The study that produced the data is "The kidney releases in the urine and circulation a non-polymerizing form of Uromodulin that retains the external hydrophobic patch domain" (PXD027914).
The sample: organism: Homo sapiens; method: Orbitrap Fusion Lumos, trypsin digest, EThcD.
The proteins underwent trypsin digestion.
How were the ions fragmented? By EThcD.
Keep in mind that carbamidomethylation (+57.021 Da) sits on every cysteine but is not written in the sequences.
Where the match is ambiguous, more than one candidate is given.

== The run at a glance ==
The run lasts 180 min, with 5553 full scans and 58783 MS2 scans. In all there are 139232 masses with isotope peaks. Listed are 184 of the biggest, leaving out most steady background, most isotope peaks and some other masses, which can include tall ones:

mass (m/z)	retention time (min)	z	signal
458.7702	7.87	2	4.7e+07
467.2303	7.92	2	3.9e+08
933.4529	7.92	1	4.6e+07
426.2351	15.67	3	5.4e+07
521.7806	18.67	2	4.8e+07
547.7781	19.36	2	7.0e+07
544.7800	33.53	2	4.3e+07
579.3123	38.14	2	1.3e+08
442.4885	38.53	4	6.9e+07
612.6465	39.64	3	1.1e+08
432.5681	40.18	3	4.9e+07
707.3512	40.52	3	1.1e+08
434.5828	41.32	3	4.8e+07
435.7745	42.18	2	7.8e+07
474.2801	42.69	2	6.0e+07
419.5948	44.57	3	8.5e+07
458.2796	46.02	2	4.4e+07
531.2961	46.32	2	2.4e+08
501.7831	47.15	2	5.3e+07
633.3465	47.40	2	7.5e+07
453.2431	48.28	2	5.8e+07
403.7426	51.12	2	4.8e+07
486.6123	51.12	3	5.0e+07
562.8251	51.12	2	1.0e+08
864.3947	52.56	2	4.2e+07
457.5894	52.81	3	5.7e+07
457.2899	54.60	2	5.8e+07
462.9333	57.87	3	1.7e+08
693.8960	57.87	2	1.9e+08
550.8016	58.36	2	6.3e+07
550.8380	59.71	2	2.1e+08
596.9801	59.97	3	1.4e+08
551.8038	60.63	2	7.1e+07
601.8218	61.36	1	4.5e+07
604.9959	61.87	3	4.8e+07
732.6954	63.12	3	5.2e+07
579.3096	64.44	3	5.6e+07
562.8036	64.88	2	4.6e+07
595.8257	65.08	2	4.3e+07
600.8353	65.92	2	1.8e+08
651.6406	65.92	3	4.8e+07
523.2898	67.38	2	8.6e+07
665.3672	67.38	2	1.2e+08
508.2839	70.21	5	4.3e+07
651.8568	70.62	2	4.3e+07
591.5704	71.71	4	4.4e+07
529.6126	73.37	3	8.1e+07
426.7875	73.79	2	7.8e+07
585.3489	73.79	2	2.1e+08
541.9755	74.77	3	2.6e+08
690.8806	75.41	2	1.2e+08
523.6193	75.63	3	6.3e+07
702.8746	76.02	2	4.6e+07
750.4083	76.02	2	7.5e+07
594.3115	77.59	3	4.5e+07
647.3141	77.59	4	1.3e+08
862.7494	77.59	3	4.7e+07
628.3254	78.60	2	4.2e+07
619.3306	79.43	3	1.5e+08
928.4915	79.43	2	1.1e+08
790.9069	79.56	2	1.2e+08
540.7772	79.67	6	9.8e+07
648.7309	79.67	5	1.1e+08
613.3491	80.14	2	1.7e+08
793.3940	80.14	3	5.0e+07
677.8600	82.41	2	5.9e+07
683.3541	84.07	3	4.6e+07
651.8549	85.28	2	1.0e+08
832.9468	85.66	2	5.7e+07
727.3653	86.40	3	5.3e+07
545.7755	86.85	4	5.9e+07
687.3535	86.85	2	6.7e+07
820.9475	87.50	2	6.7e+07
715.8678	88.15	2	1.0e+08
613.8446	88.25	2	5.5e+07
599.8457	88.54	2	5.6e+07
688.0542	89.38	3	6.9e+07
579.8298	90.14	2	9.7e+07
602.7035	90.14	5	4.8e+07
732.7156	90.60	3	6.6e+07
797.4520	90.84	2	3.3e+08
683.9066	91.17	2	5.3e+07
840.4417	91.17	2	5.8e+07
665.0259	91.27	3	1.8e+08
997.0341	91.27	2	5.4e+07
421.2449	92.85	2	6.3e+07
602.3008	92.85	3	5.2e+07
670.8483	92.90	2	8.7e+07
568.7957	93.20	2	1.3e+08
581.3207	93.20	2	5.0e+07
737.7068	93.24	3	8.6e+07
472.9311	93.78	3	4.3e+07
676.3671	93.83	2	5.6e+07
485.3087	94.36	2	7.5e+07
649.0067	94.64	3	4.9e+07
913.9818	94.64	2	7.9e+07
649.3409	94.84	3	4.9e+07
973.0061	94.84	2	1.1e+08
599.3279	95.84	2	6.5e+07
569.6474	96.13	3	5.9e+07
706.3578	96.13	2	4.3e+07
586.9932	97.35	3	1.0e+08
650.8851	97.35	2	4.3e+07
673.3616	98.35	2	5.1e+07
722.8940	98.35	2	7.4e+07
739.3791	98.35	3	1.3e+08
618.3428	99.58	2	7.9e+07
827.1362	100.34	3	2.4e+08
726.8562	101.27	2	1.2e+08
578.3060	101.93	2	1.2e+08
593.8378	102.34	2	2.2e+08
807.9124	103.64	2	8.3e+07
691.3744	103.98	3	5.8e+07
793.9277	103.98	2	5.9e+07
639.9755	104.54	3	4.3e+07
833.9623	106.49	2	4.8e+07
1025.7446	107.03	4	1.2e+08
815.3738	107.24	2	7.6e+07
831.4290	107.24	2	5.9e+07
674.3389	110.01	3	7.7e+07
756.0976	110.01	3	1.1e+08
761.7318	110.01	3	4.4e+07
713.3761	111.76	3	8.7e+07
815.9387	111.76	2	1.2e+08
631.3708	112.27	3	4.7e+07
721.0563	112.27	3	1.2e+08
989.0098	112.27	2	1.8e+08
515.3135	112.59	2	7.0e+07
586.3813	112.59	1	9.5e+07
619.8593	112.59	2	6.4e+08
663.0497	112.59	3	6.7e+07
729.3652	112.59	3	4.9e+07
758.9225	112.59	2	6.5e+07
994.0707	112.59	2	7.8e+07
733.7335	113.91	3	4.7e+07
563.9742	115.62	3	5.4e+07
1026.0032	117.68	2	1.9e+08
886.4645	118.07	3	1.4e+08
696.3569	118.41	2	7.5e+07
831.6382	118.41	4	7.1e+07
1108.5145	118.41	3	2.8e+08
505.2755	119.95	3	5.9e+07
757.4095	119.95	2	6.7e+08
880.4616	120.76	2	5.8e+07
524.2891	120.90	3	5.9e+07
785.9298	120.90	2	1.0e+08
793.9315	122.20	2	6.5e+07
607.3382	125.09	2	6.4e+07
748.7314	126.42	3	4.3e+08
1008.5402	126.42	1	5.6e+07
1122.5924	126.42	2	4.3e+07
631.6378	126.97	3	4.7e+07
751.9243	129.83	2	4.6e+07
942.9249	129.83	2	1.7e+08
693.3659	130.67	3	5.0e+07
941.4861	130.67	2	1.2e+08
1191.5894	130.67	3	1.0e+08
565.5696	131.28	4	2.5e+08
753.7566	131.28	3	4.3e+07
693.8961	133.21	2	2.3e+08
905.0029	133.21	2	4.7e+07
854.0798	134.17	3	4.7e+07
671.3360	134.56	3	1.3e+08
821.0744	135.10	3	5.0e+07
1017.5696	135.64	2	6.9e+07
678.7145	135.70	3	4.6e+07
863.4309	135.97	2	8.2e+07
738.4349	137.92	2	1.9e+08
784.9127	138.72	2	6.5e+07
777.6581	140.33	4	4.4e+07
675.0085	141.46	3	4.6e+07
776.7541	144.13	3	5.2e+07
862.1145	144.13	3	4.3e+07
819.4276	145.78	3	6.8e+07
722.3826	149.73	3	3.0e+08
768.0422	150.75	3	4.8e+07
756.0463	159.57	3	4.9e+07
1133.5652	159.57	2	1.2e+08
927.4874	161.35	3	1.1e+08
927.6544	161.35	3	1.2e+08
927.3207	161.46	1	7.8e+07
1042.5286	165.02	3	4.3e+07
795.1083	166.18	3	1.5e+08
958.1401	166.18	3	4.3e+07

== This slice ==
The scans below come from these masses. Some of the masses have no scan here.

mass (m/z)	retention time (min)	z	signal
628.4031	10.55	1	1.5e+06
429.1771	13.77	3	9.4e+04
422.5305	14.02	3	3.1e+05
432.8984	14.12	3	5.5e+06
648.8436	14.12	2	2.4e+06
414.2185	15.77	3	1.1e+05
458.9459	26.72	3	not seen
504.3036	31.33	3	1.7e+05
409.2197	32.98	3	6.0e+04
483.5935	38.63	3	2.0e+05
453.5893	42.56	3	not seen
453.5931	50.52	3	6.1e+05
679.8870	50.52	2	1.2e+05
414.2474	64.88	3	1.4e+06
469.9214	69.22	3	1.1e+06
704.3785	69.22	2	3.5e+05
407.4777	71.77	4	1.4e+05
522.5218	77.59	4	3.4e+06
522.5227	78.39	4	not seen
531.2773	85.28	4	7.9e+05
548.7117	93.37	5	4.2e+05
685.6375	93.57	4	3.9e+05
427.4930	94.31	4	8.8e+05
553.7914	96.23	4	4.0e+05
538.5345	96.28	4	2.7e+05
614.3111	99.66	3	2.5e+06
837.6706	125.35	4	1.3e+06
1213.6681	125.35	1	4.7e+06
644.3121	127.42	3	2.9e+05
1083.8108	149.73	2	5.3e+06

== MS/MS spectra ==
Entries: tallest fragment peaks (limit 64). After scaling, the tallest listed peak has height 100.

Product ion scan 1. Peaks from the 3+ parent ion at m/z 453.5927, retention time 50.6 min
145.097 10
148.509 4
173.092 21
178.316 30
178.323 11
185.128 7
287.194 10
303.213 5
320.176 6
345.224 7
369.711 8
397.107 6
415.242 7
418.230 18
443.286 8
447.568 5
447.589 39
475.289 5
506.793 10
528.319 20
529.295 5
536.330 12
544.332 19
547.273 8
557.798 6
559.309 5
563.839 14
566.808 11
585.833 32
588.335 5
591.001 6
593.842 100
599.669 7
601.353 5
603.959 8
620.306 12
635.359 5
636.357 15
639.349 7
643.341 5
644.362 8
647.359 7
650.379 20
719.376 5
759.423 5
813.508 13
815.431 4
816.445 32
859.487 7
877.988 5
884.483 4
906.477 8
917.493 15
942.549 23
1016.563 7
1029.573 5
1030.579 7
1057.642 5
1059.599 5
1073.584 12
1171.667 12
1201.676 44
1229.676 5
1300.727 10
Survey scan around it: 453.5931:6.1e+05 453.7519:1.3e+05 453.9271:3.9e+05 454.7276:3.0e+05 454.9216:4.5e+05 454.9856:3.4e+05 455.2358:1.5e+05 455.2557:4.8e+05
Leading candidate: ATDLEVIGTVGKR, secure, 99%
Explained peaks: [(145.097, "a2"), (173.092, "b2"), (287.194, "z2"), (303.213, "y2"), (345.224, "z3+H"), (418.230, "c4"), (443.286, "z4"), (447.589, "precursor-H2O+++"), (528.319, "z10++"), (536.330, "y10++"), (544.332, "z5"), (547.273, "c5"), (585.833, "z11++"), (593.842, "y11++"), (601.353, "z6"), (635.359, "y12-H2O++"), (636.357, "z12++"), (644.362, "y12++"), (759.423, "c7"), (813.508, "z8"), (816.445, "c8"), (917.493, "c9"), (942.549, "z9"), (1016.563, "c10"), (1073.584, "c11"), (1171.667, "z11+H"), (1201.676, "c12")]

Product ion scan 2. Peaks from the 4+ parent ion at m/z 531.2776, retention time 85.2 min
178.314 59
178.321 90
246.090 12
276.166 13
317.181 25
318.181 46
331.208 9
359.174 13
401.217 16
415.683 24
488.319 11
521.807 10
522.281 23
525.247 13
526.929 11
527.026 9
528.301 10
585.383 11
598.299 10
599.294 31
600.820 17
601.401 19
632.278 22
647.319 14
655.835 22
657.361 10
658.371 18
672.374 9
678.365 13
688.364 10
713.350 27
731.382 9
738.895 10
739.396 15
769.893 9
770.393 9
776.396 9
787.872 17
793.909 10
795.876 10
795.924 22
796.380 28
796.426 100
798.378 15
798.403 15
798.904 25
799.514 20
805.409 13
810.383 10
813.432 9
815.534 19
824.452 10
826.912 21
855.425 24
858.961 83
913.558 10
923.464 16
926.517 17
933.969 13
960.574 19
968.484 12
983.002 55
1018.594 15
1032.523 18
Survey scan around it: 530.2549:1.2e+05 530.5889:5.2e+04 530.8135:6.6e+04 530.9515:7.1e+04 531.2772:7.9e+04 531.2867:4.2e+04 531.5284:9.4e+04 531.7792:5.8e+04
Leading candidate: LGECGIYLHHIDLGGGVGVR, secure, 99%
Explained peaks: [(317.181, "c3"), (331.208, "y3"), (526.929, "b14+++"), (528.301, "z6"), (599.294, "c10++"), (600.820, "z12++"), (647.319, "c6"), (655.835, "c11++"), (657.361, "z13++"), (713.350, "c12++"), (738.895, "z14++"), (739.396, "z14++ isotope"), (769.893, "c13++"), (770.393, "c13++ isotope"), (798.403, "c14++"), (798.904, "c14++ isotope"), (810.383, "c7"), (813.432, "z9"), (826.912, "c15++"), (855.425, "c16++"), (923.464, "c8"), (926.517, "z10"), (968.484, "z18++"), (983.002, "c19++")]
Likely also present: MNLTLVITR (2+, m/z 530.81): b2 246.090, y2 276.166, b3 359.174, y4 488.319, y5 601.401, b6 672.374, y7 815.534

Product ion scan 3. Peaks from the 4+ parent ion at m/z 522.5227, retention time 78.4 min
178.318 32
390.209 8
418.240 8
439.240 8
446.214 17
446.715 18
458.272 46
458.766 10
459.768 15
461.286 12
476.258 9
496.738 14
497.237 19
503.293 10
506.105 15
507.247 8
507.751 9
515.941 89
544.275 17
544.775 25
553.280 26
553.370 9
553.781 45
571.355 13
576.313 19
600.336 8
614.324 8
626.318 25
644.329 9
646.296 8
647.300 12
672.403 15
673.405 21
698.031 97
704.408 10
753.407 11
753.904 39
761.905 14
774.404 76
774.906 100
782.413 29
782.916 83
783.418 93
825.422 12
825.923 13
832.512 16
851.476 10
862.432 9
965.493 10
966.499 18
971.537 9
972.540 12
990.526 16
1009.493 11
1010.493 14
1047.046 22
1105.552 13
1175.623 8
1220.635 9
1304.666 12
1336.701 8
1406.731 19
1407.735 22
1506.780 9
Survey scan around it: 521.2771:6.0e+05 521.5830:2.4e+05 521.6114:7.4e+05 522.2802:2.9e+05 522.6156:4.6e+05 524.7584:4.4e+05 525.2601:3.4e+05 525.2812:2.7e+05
Leading candidate: GVQHTTGGYLLYAALTHER, probable, 90%
Explained peaks: [(390.209, "y7-H2O++"), (439.240, "c4"), (507.751, "b10++"), (644.329, "y17+++"), (774.404, "y14-NH3++"), (774.906, "z14++"), (782.413, "z7+H"), (782.916, "y14++"), (783.418, "y14++ isotope"), (825.422, "z15++"), (825.923, "z15++ isotope"), (965.493, "c18++"), (1406.731, "y12"), (1407.735, "y12 isotope")]
Likely also present: SRELCPFTLPSVR (3+, m/z 521.28): y4 458.272, y5 571.355, b5 646.296, y6 672.403

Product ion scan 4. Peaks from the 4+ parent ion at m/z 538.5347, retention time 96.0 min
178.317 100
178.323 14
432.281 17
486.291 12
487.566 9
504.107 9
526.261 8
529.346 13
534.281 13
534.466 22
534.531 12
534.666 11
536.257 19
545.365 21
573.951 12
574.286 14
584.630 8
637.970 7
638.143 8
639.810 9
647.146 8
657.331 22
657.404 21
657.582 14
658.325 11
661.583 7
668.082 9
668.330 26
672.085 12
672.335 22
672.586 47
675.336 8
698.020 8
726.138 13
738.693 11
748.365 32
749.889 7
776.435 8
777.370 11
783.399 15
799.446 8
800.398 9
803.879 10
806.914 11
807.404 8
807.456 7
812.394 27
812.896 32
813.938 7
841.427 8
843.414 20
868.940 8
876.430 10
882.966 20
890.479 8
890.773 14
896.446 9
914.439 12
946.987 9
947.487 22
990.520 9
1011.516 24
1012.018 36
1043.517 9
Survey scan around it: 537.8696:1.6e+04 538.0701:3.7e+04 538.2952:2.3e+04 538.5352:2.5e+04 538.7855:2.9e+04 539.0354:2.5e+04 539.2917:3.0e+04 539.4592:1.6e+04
Leading candidate: LEEHKEMAFLSYQLATIK, secure, 99%
Explained peaks: [(432.281, "y4"), (526.261, "c4"), (529.346, "z5"), (534.281, "precursor-NH3++++"), (534.531, "precursor-NH3++++ isotope"), (536.257, "b13+++"), (545.365, "y5"), (573.951, "b14+++"), (574.286, "b14+++ isotope"), (657.404, "z6"), (658.325, "b11++"), (748.365, "c12++"), (749.889, "z13++"), (783.399, "c6"), (803.879, "b13++"), (812.394, "c13++"), (812.896, "c13++ isotope"), (813.938, "z14++"), (868.940, "c14++"), (890.479, "y15++"), (914.439, "c7"), (946.987, "z16++"), (1011.516, "c17++"), (1012.018, "c17++ isotope")]

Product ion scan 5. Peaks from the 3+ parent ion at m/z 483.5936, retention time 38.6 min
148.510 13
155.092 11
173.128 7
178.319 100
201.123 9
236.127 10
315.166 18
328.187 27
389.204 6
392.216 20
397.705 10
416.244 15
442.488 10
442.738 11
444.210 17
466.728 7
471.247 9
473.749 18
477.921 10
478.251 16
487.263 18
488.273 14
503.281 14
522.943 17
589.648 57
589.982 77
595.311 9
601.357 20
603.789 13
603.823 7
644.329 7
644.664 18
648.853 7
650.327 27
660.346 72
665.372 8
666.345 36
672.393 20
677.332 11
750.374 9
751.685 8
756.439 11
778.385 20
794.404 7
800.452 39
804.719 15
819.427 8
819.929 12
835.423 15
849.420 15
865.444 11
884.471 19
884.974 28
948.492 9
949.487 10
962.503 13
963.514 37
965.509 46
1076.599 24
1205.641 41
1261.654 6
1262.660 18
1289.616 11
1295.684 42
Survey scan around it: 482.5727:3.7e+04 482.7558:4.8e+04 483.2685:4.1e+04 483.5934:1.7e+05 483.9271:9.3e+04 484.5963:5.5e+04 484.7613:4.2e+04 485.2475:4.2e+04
Leading candidate: HHPVLAQYLEGGK, secure, 99%
Explained peaks: [(155.092, "c1"), (236.127, "b4++"), (328.187, "b6++"), (389.204, "c3"), (392.216, "b7++"), (397.705, "y7++"), (471.247, "b4"), (473.749, "b8++"), (477.921, "precursor-NH3+++"), (487.263, "z5"), (488.273, "c4"), (503.281, "y5"), (601.357, "c5"), (650.327, "z6"), (660.346, "c12++"), (666.345, "y6"), (672.393, "c6"), (778.385, "z7"), (794.404, "y7"), (800.452, "c7"), (849.420, "z8"), (865.444, "y8"), (962.503, "z9"), (963.514, "c8"), (1076.599, "c9"), (1205.641, "c10"), (1261.654, "c11-H"), (1262.660, "c11"), (1295.684, "z12")]

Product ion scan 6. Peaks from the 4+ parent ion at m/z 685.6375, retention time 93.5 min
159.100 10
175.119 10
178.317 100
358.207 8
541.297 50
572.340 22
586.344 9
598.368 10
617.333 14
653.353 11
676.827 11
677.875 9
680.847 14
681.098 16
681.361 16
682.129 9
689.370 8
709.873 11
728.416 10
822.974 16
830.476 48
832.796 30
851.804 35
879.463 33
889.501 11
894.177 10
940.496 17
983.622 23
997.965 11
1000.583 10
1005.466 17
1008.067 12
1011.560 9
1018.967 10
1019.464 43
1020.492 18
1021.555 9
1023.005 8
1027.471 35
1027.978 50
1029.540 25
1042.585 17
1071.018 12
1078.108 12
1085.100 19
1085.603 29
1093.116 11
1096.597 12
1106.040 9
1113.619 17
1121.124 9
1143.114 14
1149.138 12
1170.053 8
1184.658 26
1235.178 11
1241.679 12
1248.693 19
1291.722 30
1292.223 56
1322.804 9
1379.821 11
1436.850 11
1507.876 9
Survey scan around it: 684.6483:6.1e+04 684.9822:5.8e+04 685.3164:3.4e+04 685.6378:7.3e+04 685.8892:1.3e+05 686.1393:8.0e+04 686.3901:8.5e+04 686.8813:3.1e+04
Leading candidate: GLGIVDKVIAEPLGGAHRDPAAAAATIR, secure, 99%
Explained peaks: [(159.100, "z1"), (175.119, "y1"), (572.340, "c6"), (586.344, "z6"), (617.333, "z12++"), (653.353, "y20+++"), (681.361, "z14++"), (689.370, "y14++"), (709.873, "z15++"), (728.416, "z8"), (822.974, "c17++"), (832.796, "z25+++"), (851.804, "z26+++"), (879.463, "z18++"), (889.501, "z27+++"), (940.496, "z10"), (983.622, "c10"), (1042.585, "c21++"), (1078.108, "c22++"), (1085.100, "z22++"), (1085.603, "z22++ isotope"), (1093.116, "y22++"), (1096.597, "z11"), (1113.619, "c23++"), (1149.138, "c24++"), (1184.658, "c25++"), (1235.178, "c26++"), (1248.693, "z25++"), (1291.722, "c27++"), (1292.223, "c27++ isotope"), (1322.804, "c13"), (1379.821, "c14"), (1436.850, "c15"), (1507.876, "c16")]

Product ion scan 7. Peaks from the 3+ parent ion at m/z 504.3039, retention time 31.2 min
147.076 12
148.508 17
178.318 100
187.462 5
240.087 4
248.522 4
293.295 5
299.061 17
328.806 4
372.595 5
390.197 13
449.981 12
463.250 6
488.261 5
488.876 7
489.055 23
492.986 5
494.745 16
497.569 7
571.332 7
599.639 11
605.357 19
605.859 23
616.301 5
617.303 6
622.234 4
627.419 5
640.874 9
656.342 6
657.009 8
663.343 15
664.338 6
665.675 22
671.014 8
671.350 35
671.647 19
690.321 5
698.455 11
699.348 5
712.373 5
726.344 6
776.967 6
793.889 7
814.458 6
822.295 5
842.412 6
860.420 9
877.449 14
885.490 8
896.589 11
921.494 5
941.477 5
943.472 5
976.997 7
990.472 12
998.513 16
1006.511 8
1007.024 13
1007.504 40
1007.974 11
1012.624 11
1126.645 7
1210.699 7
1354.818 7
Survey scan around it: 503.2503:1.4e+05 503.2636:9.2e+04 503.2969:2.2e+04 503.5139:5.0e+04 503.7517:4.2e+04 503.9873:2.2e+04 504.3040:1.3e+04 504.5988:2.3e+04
Leading candidate: TIAKPVAVVDDKVR, probable, 90%
Explained peaks: [(605.357, "z11++"), (605.859, "z11++ isotope"), (627.419, "c6"), (640.874, "z12++"), (698.455, "c7"), (814.458, "z7"), (885.490, "z8"), (896.589, "c9"), (1126.645, "c11")]

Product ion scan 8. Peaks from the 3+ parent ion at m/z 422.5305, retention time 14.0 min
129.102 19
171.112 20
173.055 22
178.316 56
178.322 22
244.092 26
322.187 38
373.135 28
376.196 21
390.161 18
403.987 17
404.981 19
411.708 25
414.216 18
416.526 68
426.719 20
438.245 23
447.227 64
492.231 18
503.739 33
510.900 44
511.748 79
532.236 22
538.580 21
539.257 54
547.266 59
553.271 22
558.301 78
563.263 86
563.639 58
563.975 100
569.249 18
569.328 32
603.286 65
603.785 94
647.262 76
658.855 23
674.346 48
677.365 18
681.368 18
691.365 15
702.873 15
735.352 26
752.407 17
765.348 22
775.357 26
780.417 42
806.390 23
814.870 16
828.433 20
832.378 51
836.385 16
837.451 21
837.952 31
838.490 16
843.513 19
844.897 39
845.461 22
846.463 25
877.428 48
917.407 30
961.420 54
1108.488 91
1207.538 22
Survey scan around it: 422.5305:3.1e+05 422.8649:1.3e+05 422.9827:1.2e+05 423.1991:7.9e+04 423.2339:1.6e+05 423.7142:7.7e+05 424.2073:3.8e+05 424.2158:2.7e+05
Leading candidate: DGAEAADKGEFR, secure, 99%
Explained peaks: [(173.055, "b2"), (244.092, "b3"), (322.187, "y2"), (373.135, "b4"), (390.161, "c4"), (411.708, "y7++"), (416.526, "precursor-H2O+++"), (447.227, "y8++"), (492.231, "z4"), (503.739, "z9++"), (511.748, "y9++"), (532.236, "c6"), (539.257, "z10++"), (547.266, "y10++"), (647.262, "c7"), (735.352, "z6"), (775.357, "c8"), (806.390, "z7"), (832.378, "c9"), (877.428, "z8"), (961.420, "c10"), (1108.488, "c11")]

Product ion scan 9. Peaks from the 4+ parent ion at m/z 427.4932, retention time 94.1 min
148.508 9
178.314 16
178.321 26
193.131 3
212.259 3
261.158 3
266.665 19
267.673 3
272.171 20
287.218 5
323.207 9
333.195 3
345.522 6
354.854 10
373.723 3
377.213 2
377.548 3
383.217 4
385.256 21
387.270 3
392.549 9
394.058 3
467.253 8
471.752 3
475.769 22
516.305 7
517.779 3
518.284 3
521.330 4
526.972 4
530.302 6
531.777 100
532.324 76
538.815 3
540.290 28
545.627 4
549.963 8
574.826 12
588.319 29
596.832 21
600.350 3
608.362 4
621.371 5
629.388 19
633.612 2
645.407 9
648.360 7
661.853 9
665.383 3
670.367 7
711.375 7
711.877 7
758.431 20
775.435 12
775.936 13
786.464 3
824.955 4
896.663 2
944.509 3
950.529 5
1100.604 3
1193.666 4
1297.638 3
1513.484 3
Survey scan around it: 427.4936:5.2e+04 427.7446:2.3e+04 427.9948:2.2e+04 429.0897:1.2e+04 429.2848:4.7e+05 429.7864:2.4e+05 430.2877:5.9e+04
Leading candidate: LRHPSGVWEIFIPR, favoured, 75%; LRHPSGVWELFIPR, outside chance, 25%
Leucine and isoleucine cannot be told apart here.
Explained peaks (top candidate): [(193.131, "y3++"), (261.158, "int IF"), (266.665, "y4++"), (272.171, "y2"), (287.218, "c2"), (323.207, "y5++"), (333.195, "c6++"), (354.854, "b9+++"), (385.256, "y3"), (392.549, "b10+++"), (467.253, "b8++"), (475.769, "c8++"), (516.305, "z4"), (521.330, "c4"), (530.302, "y8++"), (531.777, "b9++"), (532.324, "y4"), (540.290, "c9++"), (588.319, "b10++"), (596.832, "c10++"), (608.362, "c5"), (629.388, "z5"), (645.407, "y5"), (648.360, "b6"), (661.853, "b11++"), (665.383, "c6"), (670.367, "c11++"), (711.375, "z12++"), (711.877, "z12++ isotope"), (758.431, "z6"), (775.435, "c13++"), (775.936, "c13++ isotope"), (944.509, "z7"), (950.529, "c8"), (1100.604, "z9")]

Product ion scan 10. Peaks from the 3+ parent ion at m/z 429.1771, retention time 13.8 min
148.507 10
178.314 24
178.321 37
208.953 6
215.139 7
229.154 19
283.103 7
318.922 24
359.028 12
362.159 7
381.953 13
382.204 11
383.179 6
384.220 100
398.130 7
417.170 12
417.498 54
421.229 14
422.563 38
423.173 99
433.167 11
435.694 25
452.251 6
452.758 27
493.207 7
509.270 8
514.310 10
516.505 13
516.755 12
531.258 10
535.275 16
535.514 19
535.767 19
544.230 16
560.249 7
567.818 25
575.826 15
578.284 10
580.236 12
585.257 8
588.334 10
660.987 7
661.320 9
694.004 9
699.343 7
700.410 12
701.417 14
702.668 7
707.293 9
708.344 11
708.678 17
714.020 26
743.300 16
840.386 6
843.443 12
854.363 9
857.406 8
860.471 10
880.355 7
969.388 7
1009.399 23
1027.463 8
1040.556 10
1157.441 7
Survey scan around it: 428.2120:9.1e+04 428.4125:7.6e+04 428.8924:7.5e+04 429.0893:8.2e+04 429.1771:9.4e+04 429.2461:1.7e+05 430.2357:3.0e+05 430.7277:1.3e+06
Leading candidate: EGNDFYHEM(+15.99)K, secure, 99%
Explained peaks: [(283.103, "b3-H2O"), (362.159, "y5++"), (398.130, "b4-H2O"), (423.173, "precursor-H2O+++"), (433.167, "c4"), (435.694, "y6++"), (493.207, "y7++"), (544.230, "z4"), (560.249, "y4"), (580.236, "c5"), (707.293, "z5"), (743.300, "c6"), (854.363, "z6"), (880.355, "c7"), (969.388, "z7"), (1009.399, "c8")]

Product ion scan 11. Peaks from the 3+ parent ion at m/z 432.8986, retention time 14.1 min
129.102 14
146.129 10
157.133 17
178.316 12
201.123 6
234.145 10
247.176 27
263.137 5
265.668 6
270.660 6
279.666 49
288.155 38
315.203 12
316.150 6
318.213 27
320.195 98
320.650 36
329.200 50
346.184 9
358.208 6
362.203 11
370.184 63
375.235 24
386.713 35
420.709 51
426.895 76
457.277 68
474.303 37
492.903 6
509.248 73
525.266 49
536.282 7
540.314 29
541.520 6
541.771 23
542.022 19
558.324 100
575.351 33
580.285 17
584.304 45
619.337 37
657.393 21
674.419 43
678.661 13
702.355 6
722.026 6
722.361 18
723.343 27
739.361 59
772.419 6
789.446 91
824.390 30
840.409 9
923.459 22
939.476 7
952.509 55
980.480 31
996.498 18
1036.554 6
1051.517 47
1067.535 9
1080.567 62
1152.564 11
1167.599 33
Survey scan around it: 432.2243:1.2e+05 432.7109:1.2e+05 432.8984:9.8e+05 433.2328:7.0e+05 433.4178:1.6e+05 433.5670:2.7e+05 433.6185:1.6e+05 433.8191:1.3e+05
Leading candidate: KTAGVTVDYQSK, secure, 99%
Explained peaks: [(129.102, "y1-H2O"), (146.129, "c1"), (201.123, "int VT"), (234.145, "y2"), (247.176, "c2"), (263.137, "y4++"), (270.660, "b6-H2O++"), (279.666, "b6++"), (316.150, "int TVD"), (318.213, "c3"), (320.195, "b7-H2O++"), (320.650, "y5++"), (329.200, "b7++"), (346.184, "z3"), (358.208, "b4"), (362.203, "y3"), (370.184, "y6++"), (375.235, "c4"), (386.713, "b8++"), (420.709, "y7++"), (426.895, "precursor-H2O+++"), (457.277, "b5"), (474.303, "c5"), (509.248, "z4"), (525.266, "y4"), (540.314, "b6-H2O"), (558.324, "b6"), (575.351, "c6"), (584.304, "c11++"), (657.393, "b7"), (674.419, "c7"), (723.343, "z6"), (739.361, "y6"), (772.419, "b8"), (789.446, "c8"), (824.390, "z7"), (840.409, "y7"), (923.459, "z8"), (939.476, "y8"), (952.509, "c9"), (980.480, "z9"), (996.498, "y9"), (1051.517, "z10"), (1067.535, "y10"), (1080.567, "c10"), (1152.564, "z11"), (1167.599, "c11")]

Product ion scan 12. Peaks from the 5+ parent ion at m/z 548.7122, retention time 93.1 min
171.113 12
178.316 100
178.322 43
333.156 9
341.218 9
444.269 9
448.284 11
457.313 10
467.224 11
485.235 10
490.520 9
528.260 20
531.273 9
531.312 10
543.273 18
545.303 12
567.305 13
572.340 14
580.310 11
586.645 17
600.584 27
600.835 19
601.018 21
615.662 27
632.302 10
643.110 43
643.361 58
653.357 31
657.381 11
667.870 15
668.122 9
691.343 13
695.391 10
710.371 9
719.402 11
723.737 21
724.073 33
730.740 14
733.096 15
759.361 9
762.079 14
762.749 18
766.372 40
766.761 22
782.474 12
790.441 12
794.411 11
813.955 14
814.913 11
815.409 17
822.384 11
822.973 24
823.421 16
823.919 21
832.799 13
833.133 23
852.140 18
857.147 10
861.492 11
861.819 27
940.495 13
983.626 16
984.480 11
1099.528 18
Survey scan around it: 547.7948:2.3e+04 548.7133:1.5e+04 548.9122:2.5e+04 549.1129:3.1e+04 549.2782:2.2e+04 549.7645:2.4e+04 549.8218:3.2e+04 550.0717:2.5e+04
The same neutral mass as scan 6, in a different charge state and at about the same time. The peaks in common include scan 6's c6, c10, c17++, y20+++, z10 and z25+++.
Leading candidate: GLGIVDKVIAEPLGGAHRDPAAAAATIR, probable, 90%
Explained peaks: [(171.113, "b2"), (341.218, "b4"), (444.269, "z4"), (448.284, "b9++"), (457.313, "c5"), (545.303, "precursor-NH3^5"), (572.340, "c6"), (586.645, "z18+++"), (601.018, "c18+++"), (615.662, "y19+++"), (653.357, "y20+++"), (657.381, "z7"), (695.391, "c21+++"), (723.737, "z22+++"), (724.073, "z22+++ isotope"), (762.079, "z23+++"), (782.474, "b8"), (822.973, "c17++"), (832.799, "z25+++"), (833.133, "z25+++ isotope"), (857.147, "y26+++"), (861.492, "c27+++"), (861.819, "c27+++ isotope"), (940.495, "z10"), (983.626, "c10")]

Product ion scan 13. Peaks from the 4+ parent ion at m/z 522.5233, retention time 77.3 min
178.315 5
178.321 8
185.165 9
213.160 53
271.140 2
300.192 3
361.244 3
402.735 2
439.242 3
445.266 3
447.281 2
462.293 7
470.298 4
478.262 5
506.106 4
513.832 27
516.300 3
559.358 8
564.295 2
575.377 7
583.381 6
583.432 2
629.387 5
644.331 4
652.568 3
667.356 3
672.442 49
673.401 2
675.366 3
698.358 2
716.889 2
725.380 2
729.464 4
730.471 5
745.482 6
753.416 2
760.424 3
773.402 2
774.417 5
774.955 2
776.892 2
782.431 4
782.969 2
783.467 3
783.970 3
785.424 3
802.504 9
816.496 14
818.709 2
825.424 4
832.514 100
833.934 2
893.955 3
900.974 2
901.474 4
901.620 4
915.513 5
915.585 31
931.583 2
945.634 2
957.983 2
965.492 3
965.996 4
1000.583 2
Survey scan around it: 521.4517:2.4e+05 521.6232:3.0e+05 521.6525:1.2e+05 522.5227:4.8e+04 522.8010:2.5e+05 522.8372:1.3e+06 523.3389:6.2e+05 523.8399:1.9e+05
Same precursor as scan 3. The peaks in common include scan 3's c4, c18++, y17+++ and z15++.
Leading candidate: GVQHTTGGYLLYAALTHER, probable, 90%
Explained peaks: [(439.242, "c4"), (564.295, "b11++"), (644.331, "y17+++"), (667.356, "z11++"), (675.366, "y11++"), (698.358, "c7"), (725.380, "c14++"), (773.402, "b15++"), (825.424, "z15++"), (893.955, "z16++"), (900.974, "c17++"), (901.474, "c17++ isotope"), (957.983, "z17++"), (965.492, "c18++"), (965.996, "y17++")]
Likely also present: IVSGILTTLK (2+, m/z 522.84): b2 213.160, b3 300.192, y3 361.244, y4 462.293, b5 470.298, y5 575.377, b6 583.381, y7 745.482, y8 832.514, y9 931.583

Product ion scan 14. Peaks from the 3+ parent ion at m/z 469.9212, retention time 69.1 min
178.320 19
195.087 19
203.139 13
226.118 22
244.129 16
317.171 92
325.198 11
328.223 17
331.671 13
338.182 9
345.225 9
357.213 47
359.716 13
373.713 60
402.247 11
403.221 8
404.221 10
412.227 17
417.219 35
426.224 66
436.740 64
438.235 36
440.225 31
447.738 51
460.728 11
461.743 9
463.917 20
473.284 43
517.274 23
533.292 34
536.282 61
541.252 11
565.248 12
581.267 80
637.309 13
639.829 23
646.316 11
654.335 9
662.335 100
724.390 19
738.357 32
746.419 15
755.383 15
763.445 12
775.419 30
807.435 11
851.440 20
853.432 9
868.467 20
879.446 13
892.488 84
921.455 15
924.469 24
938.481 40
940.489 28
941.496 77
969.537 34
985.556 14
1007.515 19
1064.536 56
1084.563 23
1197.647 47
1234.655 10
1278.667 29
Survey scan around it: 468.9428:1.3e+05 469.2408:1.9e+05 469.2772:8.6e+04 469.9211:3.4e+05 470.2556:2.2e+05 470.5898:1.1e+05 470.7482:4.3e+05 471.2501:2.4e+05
Leading candidate: GHLDIPLEDGTIK, secure, 99%
Explained peaks: [(195.087, "b2"), (317.171, "b6++"), (325.198, "c3"), (331.671, "y6++"), (345.225, "z3"), (373.713, "b7++"), (402.247, "z4"), (436.740, "y8++"), (438.235, "b8++"), (440.225, "c4"), (463.917, "precursor-H2O+++"), (517.274, "z5"), (533.292, "y5"), (536.282, "b5"), (646.316, "z6"), (662.335, "y6"), (746.419, "b7"), (763.445, "c7"), (775.419, "y7"), (892.488, "c8"), (969.537, "z9"), (985.556, "y9"), (1007.515, "c9"), (1064.536, "c10"), (1084.563, "z10"), (1197.647, "z11"), (1278.667, "c12")]

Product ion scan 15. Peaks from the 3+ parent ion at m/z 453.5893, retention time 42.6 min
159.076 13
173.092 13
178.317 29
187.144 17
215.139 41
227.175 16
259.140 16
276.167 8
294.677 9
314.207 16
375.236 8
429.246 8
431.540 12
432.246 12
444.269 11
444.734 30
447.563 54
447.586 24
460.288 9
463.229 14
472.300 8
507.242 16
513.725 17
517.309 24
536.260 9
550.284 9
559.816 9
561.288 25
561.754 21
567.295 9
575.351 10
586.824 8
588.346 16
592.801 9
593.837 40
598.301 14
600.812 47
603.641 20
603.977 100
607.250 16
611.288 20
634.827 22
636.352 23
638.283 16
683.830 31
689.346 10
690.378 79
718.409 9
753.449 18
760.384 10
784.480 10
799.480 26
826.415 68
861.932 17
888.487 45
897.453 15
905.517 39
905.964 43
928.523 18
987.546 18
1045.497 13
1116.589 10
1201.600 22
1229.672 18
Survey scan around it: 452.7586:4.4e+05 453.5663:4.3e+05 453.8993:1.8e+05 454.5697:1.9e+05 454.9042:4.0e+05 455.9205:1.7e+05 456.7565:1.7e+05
Leading candidate: ATLEEAGAKVELK, secure, 99%
Explained peaks: [(173.092, "b2"), (432.246, "c4"), (447.586, "precursor-H2O+++"), (550.284, "b11++"), (561.288, "c5"), (593.837, "y11++"), (636.352, "z12++"), (689.346, "c7"), (760.384, "c8"), (799.480, "z8"), (928.523, "z9"), (987.546, "c10"), (1116.589, "c11"), (1229.672, "c12")]

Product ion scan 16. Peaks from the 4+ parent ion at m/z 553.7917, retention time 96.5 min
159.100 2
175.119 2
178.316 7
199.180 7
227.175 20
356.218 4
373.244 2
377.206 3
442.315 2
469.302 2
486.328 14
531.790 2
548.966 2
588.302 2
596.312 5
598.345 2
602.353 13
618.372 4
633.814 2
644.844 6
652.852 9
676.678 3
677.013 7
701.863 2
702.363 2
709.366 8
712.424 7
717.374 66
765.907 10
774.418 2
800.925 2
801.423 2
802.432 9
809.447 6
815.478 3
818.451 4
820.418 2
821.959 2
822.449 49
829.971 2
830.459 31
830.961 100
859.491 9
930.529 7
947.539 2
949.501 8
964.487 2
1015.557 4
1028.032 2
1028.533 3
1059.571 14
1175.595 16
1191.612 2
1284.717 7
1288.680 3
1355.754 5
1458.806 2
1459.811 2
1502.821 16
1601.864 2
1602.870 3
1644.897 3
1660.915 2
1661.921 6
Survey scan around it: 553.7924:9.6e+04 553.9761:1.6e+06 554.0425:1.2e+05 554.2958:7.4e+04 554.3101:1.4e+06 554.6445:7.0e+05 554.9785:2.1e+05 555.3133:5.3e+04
Leading candidate: ALGVTMFLPEEDRYSLSKR, probable, 90%
Explained peaks: [(159.100, "z1"), (175.119, "y1"), (633.814, "z10++"), (676.678, "y17+++"), (677.013, "y17+++ isotope"), (702.363, "b7-H2O"), (820.418, "y13++"), (947.539, "c9"), (1028.032, "c18++"), (1028.533, "c18++ isotope")]
Likely also present: LIELEPFAEKPAFR (3+, m/z 553.98): b2 227.175, b3 356.218, b4 469.302, b5 598.345, y5 618.372, y7 818.451, y10 1191.612

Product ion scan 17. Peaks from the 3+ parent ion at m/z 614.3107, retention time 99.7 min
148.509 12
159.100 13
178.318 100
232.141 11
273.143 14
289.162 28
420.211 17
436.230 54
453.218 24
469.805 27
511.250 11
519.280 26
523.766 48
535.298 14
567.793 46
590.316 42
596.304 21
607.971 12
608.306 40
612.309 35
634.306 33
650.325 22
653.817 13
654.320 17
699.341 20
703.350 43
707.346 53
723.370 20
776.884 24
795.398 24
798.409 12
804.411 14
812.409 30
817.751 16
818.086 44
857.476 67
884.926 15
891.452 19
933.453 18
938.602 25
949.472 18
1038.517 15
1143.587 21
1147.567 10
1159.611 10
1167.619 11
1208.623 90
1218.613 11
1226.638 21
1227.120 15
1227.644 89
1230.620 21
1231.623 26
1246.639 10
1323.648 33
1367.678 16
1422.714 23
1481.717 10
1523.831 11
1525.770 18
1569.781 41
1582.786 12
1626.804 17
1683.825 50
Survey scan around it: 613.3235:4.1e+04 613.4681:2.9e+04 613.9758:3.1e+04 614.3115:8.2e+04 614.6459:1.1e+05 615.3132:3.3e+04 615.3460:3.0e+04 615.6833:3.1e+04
Leading candidate: ELTNHSLPEIGDVFGGR, secure, 99%
Explained peaks: [(159.100, "z1"), (232.141, "y2"), (273.143, "z3"), (289.162, "y3"), (420.211, "z4"), (436.230, "y4"), (511.250, "b9++"), (519.280, "z5"), (523.766, "y10++"), (535.298, "y5"), (567.793, "b10++"), (596.304, "b11++"), (608.306, "precursor-H2O+++"), (612.309, "c5"), (634.306, "z6"), (650.325, "y6"), (653.817, "b12++"), (654.320, "b12++ isotope"), (699.341, "c6"), (703.350, "b13++"), (707.346, "y7"), (776.884, "b14++"), (795.398, "b7"), (804.411, "z8"), (933.453, "z9"), (949.472, "y9"), (1038.517, "c9"), (1143.587, "z11"), (1159.611, "y11"), (1208.623, "c11"), (1230.620, "z12"), (1231.623, "z12+H"), (1246.639, "y12"), (1323.648, "c12"), (1367.678, "z13"), (1422.714, "c13"), (1481.717, "z14"), (1569.781, "c14"), (1626.804, "c15"), (1683.825, "c16")]

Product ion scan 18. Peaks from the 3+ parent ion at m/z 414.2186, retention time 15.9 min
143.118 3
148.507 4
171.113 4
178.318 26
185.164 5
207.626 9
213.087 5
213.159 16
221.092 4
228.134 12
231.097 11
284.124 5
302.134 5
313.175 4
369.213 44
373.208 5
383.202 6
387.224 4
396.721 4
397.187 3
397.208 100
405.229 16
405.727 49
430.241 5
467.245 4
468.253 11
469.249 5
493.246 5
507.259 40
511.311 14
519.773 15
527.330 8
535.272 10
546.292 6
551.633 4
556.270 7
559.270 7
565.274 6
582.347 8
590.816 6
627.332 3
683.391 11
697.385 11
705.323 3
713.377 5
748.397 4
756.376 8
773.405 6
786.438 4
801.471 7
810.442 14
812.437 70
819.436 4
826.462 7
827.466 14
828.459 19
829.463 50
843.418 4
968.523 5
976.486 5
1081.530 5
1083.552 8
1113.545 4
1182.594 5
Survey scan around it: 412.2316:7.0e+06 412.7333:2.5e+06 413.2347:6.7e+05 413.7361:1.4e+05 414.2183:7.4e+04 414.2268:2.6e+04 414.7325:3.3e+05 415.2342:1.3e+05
Leading candidate: INPGNIGREDR, favoured, 80%
Explained peaks: [(228.134, "b2"), (467.245, "b9-H2O++"), (507.259, "y9++"), (556.270, "z10++"), (559.270, "z4"), (843.418, "z7"), (968.523, "c9"), (1083.552, "c10")]

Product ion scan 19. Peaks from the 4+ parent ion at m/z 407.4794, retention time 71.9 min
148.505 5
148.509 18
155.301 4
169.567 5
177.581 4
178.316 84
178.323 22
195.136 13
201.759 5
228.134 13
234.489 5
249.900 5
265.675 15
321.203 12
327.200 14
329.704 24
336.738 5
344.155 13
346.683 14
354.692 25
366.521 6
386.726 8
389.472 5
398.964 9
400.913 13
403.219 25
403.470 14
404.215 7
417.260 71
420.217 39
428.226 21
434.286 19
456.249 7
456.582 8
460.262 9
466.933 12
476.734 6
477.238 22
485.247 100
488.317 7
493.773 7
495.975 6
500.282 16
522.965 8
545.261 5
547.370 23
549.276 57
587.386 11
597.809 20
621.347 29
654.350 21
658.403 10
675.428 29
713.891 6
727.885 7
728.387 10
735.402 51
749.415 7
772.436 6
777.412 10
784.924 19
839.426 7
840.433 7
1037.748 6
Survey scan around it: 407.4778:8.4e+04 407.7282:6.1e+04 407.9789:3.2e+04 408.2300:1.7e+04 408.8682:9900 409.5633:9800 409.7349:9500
Leading candidate: RFILQNFAHPLDR, secure, 99%
Explained peaks: [(265.675, "b4++"), (321.203, "c2"), (329.704, "b5++"), (346.683, "z6++"), (354.692, "y6++"), (366.521, "y9+++"), (386.726, "b6++"), (403.219, "precursor-NH3++++"), (403.470, "precursor-NH3++++ isotope"), (404.215, "y10+++"), (417.260, "b3"), (420.217, "z7++"), (428.226, "y7++"), (434.286, "c3"), (460.262, "b7++"), (476.734, "y8-NH3++"), (477.238, "z8++"), (485.247, "y8++"), (500.282, "y4"), (547.370, "c4"), (549.276, "y9++"), (597.809, "z10++"), (621.347, "c10++"), (654.350, "z11++"), (658.403, "b5"), (675.428, "c5"), (727.885, "z12++"), (728.387, "z12++ isotope"), (735.402, "c12++"), (839.426, "z7"), (840.433, "z7+H")]

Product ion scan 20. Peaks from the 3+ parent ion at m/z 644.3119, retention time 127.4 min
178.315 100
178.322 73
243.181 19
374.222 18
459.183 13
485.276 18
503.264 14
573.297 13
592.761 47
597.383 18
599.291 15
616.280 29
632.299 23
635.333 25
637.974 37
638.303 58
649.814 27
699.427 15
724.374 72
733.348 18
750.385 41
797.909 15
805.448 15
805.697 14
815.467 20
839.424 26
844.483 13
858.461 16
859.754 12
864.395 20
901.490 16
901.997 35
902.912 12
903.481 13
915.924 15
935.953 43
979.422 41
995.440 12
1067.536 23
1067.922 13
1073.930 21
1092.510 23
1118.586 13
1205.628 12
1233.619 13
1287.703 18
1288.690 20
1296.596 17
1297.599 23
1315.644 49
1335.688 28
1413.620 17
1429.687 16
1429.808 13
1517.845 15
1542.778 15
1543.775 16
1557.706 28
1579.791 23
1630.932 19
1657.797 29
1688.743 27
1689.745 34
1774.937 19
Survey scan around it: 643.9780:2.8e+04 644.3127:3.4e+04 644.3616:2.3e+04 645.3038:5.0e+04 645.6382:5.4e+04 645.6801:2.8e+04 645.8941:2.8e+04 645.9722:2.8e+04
Leading candidate: not identified

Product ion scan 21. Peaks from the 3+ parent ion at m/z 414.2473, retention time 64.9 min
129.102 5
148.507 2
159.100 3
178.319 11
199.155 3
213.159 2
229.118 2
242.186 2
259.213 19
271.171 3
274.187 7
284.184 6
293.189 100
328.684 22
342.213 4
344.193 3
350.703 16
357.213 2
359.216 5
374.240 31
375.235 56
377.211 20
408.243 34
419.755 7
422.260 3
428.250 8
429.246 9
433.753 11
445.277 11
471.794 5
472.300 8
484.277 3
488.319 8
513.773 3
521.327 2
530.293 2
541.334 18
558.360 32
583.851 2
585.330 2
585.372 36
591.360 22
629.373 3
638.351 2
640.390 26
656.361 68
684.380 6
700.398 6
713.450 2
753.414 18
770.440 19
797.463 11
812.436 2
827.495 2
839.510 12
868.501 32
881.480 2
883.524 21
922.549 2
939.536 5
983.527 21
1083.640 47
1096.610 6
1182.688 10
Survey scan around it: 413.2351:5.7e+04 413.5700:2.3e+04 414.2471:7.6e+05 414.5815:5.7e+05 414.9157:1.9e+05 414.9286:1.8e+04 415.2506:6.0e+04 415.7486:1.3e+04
Leading candidate: KIDALDPLTVR, secure, 99%
Explained peaks: [(159.100, "z1"), (229.118, "int ID"), (242.186, "b2"), (259.213, "c2"), (271.171, "b5++"), (274.187, "y2"), (284.184, "y5-H2O++"), (293.189, "y5++"), (328.684, "b6++"), (350.703, "y6++"), (357.213, "b3"), (359.216, "z3"), (374.240, "c3"), (375.235, "y3"), (377.211, "b7++"), (408.243, "precursor-H2O+++"), (428.250, "b4"), (433.753, "b8++"), (445.277, "c4"), (472.300, "z4"), (484.277, "b9++"), (488.319, "y4"), (541.334, "b5"), (558.360, "c5"), (585.372, "y5"), (638.351, "b6-H2O"), (656.361, "b6"), (684.380, "z6"), (700.398, "y6"), (753.414, "b7"), (770.440, "c7"), (797.463, "z7"), (868.501, "z8"), (883.524, "c8"), (983.527, "z9"), (1083.640, "c10"), (1096.610, "z10")]

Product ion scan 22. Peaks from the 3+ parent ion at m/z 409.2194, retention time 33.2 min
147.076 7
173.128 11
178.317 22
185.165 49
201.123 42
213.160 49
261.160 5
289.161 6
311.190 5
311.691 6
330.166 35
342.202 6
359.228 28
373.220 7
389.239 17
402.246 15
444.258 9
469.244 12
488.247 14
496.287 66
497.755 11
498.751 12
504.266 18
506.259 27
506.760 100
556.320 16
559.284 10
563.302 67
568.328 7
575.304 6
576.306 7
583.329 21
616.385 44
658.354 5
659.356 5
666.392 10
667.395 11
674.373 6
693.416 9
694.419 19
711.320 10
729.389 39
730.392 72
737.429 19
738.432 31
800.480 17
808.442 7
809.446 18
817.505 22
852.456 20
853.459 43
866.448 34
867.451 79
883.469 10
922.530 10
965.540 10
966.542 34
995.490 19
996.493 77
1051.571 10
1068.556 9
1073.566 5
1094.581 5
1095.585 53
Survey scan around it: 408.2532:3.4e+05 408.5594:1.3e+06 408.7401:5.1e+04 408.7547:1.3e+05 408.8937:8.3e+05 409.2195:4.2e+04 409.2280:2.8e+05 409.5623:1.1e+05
Leading candidate: unidentified
Several fragments fit a peptide of similar m/z: VIEHAVADLEK (3+, m/z 408.56): b2 213.160, b3 342.202, y3 389.239, y4 504.266, y5 575.304, y6 674.373

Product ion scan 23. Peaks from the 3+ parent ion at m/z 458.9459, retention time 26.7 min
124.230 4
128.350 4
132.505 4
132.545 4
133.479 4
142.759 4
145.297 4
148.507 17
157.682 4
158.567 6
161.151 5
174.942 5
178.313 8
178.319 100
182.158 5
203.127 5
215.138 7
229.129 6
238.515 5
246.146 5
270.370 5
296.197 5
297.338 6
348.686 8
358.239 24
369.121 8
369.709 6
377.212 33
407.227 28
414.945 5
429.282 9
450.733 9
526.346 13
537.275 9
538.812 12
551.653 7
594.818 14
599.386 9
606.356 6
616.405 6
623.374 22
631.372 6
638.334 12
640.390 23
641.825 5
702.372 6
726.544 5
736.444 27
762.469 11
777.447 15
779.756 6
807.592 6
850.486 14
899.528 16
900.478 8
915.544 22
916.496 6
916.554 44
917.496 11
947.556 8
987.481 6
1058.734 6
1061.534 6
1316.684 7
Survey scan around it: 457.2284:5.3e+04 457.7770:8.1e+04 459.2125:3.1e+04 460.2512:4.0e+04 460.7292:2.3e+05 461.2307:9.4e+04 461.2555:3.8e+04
Leading candidate: IGIQGIHNGPLKK, secure, 99%
Explained peaks: [(429.282, "c4"), (526.346, "z5"), (599.386, "c6"), (623.374, "c12++"), (631.372, "y12++"), (640.390, "z6"), (736.444, "c7"), (777.447, "z7"), (850.486, "c8"), (947.556, "z9")]

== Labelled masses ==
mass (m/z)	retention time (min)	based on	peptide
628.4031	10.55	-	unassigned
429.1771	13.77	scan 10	EGNDFYHEM(+15.99)K
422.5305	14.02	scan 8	DGAEAADKGEFR
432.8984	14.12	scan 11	KTAGVTVDYQSK
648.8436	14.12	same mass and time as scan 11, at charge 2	KTAGVTVDYQSK
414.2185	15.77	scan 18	INPGNIGREDR (uncertain)
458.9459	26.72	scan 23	IGIQGIHNGPLKK
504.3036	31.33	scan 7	TIAKPVAVVDDKVR
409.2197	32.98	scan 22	unassigned
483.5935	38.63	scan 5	HHPVLAQYLEGGK
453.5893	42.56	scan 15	ATLEEAGAKVELK
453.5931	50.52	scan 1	ATDLEVIGTVGKR
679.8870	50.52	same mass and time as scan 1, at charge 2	ATDLEVIGTVGKR
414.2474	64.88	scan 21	KIDALDPLTVR
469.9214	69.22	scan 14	GHLDIPLEDGTIK
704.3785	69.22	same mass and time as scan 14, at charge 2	GHLDIPLEDGTIK
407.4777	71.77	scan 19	RFILQNFAHPLDR
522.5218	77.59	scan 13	GVQHTTGGYLLYAALTHER
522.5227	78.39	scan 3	GVQHTTGGYLLYAALTHER
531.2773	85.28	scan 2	LGECGIYLHHIDLGGGVGVR
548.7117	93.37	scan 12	GLGIVDKVIAEPLGGAHRDPAAAAATIR
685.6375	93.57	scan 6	GLGIVDKVIAEPLGGAHRDPAAAAATIR
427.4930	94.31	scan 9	LRHPSGVWEIFIPR (I or L uncertain)
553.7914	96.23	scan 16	ALGVTMFLPEEDRYSLSKR
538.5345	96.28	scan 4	LEEHKEMAFLSYQLATIK
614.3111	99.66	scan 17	ELTNHSLPEIGDVFGGR
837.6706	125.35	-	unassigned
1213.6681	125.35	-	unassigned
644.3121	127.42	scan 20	unassigned
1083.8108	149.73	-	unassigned